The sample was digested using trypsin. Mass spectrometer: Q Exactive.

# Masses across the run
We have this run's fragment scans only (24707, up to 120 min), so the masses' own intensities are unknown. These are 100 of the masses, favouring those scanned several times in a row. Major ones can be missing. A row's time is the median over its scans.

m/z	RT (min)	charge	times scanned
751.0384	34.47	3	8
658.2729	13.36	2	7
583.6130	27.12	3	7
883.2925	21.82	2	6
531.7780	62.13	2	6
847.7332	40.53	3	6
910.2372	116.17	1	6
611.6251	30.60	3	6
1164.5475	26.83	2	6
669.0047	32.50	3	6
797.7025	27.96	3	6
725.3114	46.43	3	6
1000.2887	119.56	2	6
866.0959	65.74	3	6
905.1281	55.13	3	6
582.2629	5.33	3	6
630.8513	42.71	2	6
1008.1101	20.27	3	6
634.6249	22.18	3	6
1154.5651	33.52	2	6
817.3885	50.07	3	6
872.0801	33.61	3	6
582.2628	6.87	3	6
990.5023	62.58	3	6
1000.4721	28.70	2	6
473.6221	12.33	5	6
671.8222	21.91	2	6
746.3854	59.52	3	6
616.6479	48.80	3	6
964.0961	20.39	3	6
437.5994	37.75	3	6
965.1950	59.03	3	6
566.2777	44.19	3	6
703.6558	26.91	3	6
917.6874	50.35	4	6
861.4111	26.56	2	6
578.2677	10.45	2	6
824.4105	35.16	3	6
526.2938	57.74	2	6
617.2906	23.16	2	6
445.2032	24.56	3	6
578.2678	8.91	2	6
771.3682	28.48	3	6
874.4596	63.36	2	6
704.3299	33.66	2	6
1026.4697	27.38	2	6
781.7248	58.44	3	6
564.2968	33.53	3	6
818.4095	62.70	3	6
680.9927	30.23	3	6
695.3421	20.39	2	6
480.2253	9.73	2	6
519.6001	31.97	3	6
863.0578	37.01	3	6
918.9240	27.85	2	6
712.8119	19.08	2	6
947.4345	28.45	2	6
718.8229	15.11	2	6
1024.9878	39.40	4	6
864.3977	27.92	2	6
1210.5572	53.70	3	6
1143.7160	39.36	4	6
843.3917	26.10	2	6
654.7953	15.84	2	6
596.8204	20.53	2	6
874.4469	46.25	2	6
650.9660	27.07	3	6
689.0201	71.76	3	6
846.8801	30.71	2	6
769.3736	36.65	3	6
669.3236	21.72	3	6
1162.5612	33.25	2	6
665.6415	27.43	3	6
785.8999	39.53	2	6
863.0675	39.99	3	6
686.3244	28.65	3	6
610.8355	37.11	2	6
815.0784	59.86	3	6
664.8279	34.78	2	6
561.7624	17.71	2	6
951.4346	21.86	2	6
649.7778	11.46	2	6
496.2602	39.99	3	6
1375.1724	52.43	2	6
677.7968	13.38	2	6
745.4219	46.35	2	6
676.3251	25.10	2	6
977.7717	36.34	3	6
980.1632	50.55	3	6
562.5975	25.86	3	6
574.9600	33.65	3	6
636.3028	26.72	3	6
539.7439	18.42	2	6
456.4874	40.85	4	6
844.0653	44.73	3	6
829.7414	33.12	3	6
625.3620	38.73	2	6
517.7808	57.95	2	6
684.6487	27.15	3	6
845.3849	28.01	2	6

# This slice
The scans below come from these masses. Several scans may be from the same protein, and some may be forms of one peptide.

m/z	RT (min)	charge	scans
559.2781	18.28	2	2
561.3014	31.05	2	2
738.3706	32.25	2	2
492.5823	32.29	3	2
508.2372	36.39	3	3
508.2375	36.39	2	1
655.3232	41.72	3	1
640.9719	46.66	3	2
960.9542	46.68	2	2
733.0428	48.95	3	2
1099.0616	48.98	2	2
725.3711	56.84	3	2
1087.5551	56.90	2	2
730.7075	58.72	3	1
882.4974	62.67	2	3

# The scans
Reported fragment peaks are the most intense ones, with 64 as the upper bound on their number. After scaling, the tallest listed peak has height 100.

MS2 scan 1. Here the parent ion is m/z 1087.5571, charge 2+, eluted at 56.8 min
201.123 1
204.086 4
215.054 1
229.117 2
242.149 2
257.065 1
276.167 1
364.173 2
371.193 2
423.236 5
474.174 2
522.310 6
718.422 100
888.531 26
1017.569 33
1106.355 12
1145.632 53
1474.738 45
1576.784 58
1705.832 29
Matched peaks:
276.167	y2
423.236	y3
522.310	y4
718.422	y6
888.531	y8
1017.569	y9
1145.632	y10
1474.738	y13
229.117	b2
201.123	a2
242.149	int IQ
371.193	int IQE
Possible peptides:
1. DIIQETDDVQEGLPVVFTR, probability 0.99

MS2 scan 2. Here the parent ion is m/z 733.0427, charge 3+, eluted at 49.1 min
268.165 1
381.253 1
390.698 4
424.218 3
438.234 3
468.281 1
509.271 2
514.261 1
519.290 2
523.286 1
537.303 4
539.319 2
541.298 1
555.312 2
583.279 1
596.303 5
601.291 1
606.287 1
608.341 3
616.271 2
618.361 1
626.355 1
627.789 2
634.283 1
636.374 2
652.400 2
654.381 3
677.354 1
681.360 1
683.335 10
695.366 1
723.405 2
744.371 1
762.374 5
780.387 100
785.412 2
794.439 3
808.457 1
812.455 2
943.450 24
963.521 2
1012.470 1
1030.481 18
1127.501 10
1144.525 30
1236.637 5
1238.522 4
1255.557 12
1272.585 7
Matched peaks:
438.234	y4
509.271	y5
596.303	y6
683.335	y7
780.387	y8
390.698	y8²⁺
943.450	y9
1030.481	y10
1144.525	y11
1272.585	y12
541.298	b6
654.381	b7
812.455	b9
762.374	y8-H2O
1012.470	y10-H2O
1127.501	y11-NH3
1255.557	y12-NH3
627.789	y12-H2O²⁺
523.286	b6-H2O
636.374	b7-H2O
723.405	b8-H2O
794.439	b9-H2O
268.165	int PVA
468.281	int PVALS
539.319	int PVALSA
Possible peptides:
1. VSSPVALSALQNSYPSSAGSFK, probability 0.99

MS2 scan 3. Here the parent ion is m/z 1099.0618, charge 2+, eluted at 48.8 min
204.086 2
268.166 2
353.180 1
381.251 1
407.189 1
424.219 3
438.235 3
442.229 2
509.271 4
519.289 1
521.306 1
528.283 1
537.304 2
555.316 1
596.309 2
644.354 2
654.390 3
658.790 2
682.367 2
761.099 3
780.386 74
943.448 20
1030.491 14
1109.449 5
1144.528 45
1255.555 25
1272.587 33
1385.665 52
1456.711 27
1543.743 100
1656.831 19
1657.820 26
Same neutral mass as scan 2, in a different charge state and at about the same time. The peaks in common include that scan's y4, y5, y6, y8, y9, y10, y11 and y12.
Matched peaks:
438.235	y4
509.271	y5
596.309	y6
780.386	y8
943.448	y9
1030.491	y10
1144.528	y11
1272.587	y12
1385.665	y13
1456.711	y14
1543.743	y15
1656.831	y16
654.390	b7
1255.555	y12-NH3
353.180	b4-H2O
268.166	int PVA
381.251	int PVAL
1657.820	y16 13C
Possible peptides:
1. VSSPVALSALQNSYPSSAGSFK, probability 0.95

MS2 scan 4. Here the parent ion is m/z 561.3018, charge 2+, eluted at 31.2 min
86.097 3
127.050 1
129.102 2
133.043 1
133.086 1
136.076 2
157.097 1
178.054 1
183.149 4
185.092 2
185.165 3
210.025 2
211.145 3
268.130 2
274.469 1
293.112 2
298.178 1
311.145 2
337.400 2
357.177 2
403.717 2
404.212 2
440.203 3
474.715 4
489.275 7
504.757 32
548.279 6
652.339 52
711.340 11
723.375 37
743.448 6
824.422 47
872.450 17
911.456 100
Matched peaks:
489.275	y4
652.339	y5
723.375	y6
824.422	y7
911.456	y8
504.757	y9²⁺
211.145	b2
298.178	b3
183.149	a2
157.097	int PS-CO
185.092	int PS
357.177	int PSTA
86.097	immonium L/I
136.076	immonium Y
Possible peptides:
1. LPSTAYSNLR, probability 0.99

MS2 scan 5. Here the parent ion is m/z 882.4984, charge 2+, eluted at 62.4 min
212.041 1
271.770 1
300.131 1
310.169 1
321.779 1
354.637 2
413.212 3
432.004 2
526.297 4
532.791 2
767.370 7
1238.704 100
Matched peaks:
413.212	y3
526.297	y4
1238.704	b11
Possible peptides:
1. KTHLMLESAKVLHEK, probability 0.60
2. anything else, probability 0.40

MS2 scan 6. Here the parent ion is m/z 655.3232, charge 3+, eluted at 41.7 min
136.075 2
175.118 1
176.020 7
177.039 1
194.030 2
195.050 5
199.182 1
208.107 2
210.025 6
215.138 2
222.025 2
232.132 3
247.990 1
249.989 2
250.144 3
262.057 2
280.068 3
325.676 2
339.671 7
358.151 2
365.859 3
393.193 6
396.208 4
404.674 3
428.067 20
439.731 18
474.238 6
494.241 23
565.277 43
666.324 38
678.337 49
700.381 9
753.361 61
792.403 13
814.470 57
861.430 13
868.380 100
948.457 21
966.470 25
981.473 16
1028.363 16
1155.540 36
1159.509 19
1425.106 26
Matched peaks:
175.118	y1
393.193	y3
494.241	y4
565.277	y5
666.324	y6
753.361	y7
868.380	y8
981.473	y9
1155.540	y11
208.107	b2-H2O
678.337	b6-H2O
339.671	b6-H2O²⁺
792.403	b7-NH3
396.208	b7-H2O²⁺
439.731	b8-H2O²⁺
966.470	b9-NH3
358.151	int YGH
136.075	immonium Y
Possible peptides:
1. QPLYGHLSSIDSTATSMR, probability 0.99

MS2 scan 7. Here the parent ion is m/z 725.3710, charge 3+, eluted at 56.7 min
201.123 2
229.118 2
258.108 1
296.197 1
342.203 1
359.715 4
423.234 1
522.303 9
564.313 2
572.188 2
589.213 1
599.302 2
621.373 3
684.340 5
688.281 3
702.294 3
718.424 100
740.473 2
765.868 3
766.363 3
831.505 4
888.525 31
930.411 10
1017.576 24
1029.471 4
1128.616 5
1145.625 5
The same neutral mass as scan 1, in a different charge state and at about the same time. Recurring here: scan 1's b2, y3, y4, y6, y8, y9 and y10.
Matched peaks:
423.234	y3
522.303	y4
621.373	y5
718.424	y6
359.715	y6²⁺
831.505	y7
888.525	y8
1017.576	y9
1145.625	y10
229.118	b2
342.203	b3
599.302	b5
930.411	b8
1029.471	b9
1128.616	y10-NH3
564.313	y10-H2O²⁺
201.123	a2
258.108	int QE
296.197	int PVV
Possible peptides:
1. DIIQETDDVQEGLPVVFTR, probability 0.99

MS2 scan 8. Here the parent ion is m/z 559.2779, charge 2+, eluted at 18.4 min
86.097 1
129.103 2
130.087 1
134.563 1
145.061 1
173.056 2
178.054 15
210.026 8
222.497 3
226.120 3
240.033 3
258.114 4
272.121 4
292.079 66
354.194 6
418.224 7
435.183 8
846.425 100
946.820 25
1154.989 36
Matched peaks:
846.425	y7
173.056	b2
272.121	b3
129.103	y1-H2O
130.087	y1-NH3
145.061	a2
86.097	immonium L/I
Possible peptides:
1. DGVSDQQLQK, probability 0.60
2. anything else, probability 0.40

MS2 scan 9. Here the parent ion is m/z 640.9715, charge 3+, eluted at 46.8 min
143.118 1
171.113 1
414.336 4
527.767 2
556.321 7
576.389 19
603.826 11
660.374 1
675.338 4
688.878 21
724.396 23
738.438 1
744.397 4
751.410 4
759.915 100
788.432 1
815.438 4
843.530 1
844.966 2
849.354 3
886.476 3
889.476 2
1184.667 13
Matched peaks:
556.321	y6
744.397	y8
815.438	y9
886.476	y10
849.354	b7
Possible peptides:
1. NNC(cam)PYTVWAASTPIGGGR, probability 0.90

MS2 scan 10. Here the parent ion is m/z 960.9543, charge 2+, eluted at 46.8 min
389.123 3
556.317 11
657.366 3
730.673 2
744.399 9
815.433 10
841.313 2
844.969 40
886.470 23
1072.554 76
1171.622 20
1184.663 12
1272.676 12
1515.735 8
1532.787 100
The same neutral mass as scan 9, at another charge and at about the same time. Recurring here: scan 9's y6, y8, y9 and y10.
Matched peaks:
556.317	y6
657.366	y7
744.399	y8
815.433	y9
886.470	y10
1072.554	y11
1171.622	y12
1272.676	y13
1532.787	y15
389.123	b3
Possible peptides:
1. NNC(cam)PYTVWAASTPIGGGR, probability 0.99

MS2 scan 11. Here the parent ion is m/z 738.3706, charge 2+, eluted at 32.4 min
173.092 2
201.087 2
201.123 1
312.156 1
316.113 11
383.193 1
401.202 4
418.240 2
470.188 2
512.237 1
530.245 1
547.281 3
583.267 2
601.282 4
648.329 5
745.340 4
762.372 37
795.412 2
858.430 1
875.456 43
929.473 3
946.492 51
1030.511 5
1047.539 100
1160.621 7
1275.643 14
Matched peaks:
418.240	y4
547.281	y5
648.329	y6
762.372	y7
875.456	y8
946.492	y9
1047.539	y10
1160.621	y11
1275.643	y12
201.087	b2
316.113	b3
530.245	b5
601.282	b6
745.340	y7-NH3
858.430	y8-NH3
1030.511	y10-NH3
512.237	b5-H2O
583.267	b6-H2O
173.092	a2
401.202	int DITA
Possible peptides:
1. AEDITAINTESGVR, probability 0.99

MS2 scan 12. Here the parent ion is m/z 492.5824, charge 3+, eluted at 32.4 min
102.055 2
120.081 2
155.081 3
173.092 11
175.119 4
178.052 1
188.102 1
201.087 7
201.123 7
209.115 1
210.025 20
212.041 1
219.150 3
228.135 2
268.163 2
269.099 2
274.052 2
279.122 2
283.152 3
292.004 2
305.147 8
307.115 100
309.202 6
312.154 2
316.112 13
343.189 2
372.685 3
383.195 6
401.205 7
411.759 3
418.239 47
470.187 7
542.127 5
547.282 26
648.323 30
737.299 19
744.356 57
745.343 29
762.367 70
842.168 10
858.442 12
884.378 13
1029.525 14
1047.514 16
Same neutral mass as scan 11, at another charge and at about the same time. Shared peaks include scan 11's b2, b3, y4, y5, y6 and y7.
Matched peaks:
175.119	y1
418.239	y4
547.282	y5
648.323	y6
762.367	y7
201.087	b2
316.112	b3
744.356	y7-H2O
745.343	y7-NH3
372.685	y7-H2O²⁺
1029.525	y10-H2O
173.092	a2
228.135	int IN
102.055	immonium E
Possible peptides:
1. AEDITAINTESGVR, probability 0.99

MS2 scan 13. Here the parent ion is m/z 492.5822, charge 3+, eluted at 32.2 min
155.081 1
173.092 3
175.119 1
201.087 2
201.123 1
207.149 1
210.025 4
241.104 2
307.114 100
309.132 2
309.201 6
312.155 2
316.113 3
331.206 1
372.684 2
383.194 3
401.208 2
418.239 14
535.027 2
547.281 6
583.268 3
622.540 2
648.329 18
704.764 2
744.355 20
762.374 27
The same precursor as scan 12 and at about the same time. Recurring here: that scan's b2, b3, y1, y4, y5, y6 and y7.
Matched peaks:
175.119	y1
331.206	y3
418.239	y4
547.281	y5
648.329	y6
762.374	y7
201.087	b2
316.113	b3
744.355	y7-H2O
372.684	y7-H2O²⁺
583.268	b6-H2O
173.092	a2
Possible peptides:
1. AEDITAINTESGVR, probability 0.99

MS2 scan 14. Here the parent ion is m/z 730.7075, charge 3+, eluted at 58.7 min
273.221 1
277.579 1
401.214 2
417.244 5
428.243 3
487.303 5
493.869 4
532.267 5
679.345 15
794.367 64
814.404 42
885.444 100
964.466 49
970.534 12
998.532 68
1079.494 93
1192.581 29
Matched peaks:
417.244	y3
532.267	y4
679.345	y5
794.367	y6
964.466	y8
1079.494	y9
1192.581	y10
814.404	b8
885.444	b9
998.532	b10
970.534	a10
Possible peptides:
1. STSRPLGDAILDGIDFDIER, probability 0.90

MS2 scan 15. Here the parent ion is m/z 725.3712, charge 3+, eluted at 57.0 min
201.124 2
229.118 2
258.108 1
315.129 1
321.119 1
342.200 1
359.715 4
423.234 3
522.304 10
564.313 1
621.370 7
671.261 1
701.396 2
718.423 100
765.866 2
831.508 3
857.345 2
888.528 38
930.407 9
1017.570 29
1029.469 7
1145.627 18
The same precursor as scan 7 and at about the same time. The peaks in common include scan 7's y4, y5, y6, y6²⁺, y7, y8, y9 and y10.
Matched peaks:
423.234	y3
522.304	y4
621.370	y5
718.423	y6
359.715	y6²⁺
831.508	y7
888.528	y8
1017.570	y9
1145.627	y10
229.118	b2
342.200	b3
930.407	b8
1029.469	b9
701.396	y6-NH3
564.313	y10-H2O²⁺
201.124	a2
258.108	int QE
315.129	int QEG
Possible peptides:
1. DIIQETDDVQEGLPVVFTR, probability 0.99

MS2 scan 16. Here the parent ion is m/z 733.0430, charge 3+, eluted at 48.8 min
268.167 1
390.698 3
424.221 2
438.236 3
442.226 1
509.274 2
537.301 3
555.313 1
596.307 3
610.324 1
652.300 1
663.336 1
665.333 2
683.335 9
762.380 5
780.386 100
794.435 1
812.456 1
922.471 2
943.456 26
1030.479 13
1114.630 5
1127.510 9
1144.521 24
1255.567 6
The same precursor as scan 2 and at about the same time. Recurring here: scan 2's y5, y6, y7, y8, y8²⁺, y9, y10 and y11.
Matched peaks:
438.236	y4
509.274	y5
596.307	y6
683.335	y7
780.386	y8
390.698	y8²⁺
943.456	y9
1030.479	y10
1144.521	y11
812.456	b9
665.333	y7-H2O
762.380	y8-H2O
1127.510	y11-NH3
1255.567	y12-NH3
794.435	b9-H2O
268.167	int PVA
Possible peptides:
1. VSSPVALSALQNSYPSSAGSFK, probability 0.90

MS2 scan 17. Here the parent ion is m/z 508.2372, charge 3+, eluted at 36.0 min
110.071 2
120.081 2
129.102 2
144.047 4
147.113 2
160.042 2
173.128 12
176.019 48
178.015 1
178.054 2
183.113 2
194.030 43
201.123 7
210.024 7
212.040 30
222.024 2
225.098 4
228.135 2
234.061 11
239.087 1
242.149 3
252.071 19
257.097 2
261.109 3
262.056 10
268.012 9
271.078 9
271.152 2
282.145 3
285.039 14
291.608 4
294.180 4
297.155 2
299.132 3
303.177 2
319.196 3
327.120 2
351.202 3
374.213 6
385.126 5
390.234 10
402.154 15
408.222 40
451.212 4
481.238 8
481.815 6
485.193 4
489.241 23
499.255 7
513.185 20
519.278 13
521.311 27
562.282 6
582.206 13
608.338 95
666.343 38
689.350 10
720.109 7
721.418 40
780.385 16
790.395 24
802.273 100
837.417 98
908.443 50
Matched peaks:
147.113	y1
294.180	y2
351.202	y3
408.222	y4
521.311	y5
608.338	y6
721.418	y7
225.098	b2
385.126	b3
513.185	b4
257.097	b4²⁺
802.273	b7
129.102	y1-H2O
582.206	b5-H2O
291.608	b5-H2O²⁺
485.193	a4
228.135	int LGG
110.071	immonium H
120.081	immonium F
Possible peptides:
1. HSC(cam)QSSDLSLGGFK, probability 0.99

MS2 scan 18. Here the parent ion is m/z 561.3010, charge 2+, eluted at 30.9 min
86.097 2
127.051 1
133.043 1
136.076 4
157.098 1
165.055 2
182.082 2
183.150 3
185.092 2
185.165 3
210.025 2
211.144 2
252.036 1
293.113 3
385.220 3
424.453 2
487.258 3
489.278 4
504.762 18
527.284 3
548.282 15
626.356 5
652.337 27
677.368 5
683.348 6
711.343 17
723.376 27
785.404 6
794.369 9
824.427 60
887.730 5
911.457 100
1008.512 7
The same precursor as scan 4 and at about the same time. Shared peaks include scan 4's b2, y4, y5, y6, y7, y8 and y9²⁺.
Matched peaks:
489.278	y4
652.337	y5
723.376	y6
824.427	y7
911.457	y8
1008.512	y9
504.762	y9²⁺
211.144	b2
385.220	y3-NH3
183.150	a2
157.098	int PS-CO
185.092	int PS
86.097	immonium L/I
136.076	immonium Y
Possible peptides:
1. LPSTAYSNLR, probability 0.99

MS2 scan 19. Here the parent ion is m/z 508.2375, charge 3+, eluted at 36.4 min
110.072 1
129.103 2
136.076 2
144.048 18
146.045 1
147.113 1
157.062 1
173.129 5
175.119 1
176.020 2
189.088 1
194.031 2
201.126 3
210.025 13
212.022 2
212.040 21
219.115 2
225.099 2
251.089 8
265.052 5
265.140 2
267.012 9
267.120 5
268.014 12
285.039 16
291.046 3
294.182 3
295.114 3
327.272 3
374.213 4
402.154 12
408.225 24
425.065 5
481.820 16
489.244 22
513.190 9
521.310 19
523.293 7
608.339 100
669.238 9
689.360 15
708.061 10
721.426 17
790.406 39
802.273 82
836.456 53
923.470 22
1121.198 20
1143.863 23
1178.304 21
The same precursor as scan 17 and at about the same time. Recurring here: scan 17's b2, b4, y1, y2, y4, y5, y6 and y7.
Matched peaks:
147.113	y1
294.182	y2
408.225	y4
521.310	y5
608.339	y6
721.426	y7
836.456	y8
225.099	b2
513.190	b4
129.103	y1-H2O
669.238	b6-H2O
173.129	int LS-CO
201.126	int LS
110.072	immonium H
Possible peptides:
1. HSC(cam)QSSDLSLGGFK, probability 0.99

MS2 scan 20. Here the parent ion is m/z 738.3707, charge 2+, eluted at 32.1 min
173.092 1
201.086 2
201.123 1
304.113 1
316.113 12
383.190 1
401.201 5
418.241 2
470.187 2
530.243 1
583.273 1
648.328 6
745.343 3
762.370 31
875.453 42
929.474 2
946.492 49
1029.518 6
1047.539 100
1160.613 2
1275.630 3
Same precursor as scan 11 and at about the same time. Recurring here: that scan's b5, y4, y6, y7, y8, y9, y10 and y11.
Matched peaks:
418.241	y4
648.328	y6
762.370	y7
875.453	y8
946.492	y9
1047.539	y10
1160.613	y11
201.086	b2
316.113	b3
530.243	b5
745.343	y7-NH3
583.273	b6-H2O
173.092	a2
401.201	int DITA
Possible peptides:
1. AEDITAINTESGVR, probability 0.99

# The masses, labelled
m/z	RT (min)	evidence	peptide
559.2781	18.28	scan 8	DGVSDQQLQK (uncertain)
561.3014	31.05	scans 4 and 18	LPSTAYSNLR
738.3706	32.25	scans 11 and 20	AEDITAINTESGVR
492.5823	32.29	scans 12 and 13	AEDITAINTESGVR
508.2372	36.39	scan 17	HSC(cam)QSSDLSLGGFK
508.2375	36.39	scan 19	HSC(cam)QSSDLSLGGFK
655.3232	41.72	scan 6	QPLYGHLSSIDSTATSMR
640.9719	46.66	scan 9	NNC(cam)PYTVWAASTPIGGGR
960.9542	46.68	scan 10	NNC(cam)PYTVWAASTPIGGGR
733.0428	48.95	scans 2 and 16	VSSPVALSALQNSYPSSAGSFK
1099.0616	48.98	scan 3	VSSPVALSALQNSYPSSAGSFK
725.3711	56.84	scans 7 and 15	DIIQETDDVQEGLPVVFTR
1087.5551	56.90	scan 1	DIIQETDDVQEGLPVVFTR
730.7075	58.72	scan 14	STSRPLGDAILDGIDFDIER
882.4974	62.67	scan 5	KTHLMLESAKVLHEK (uncertain)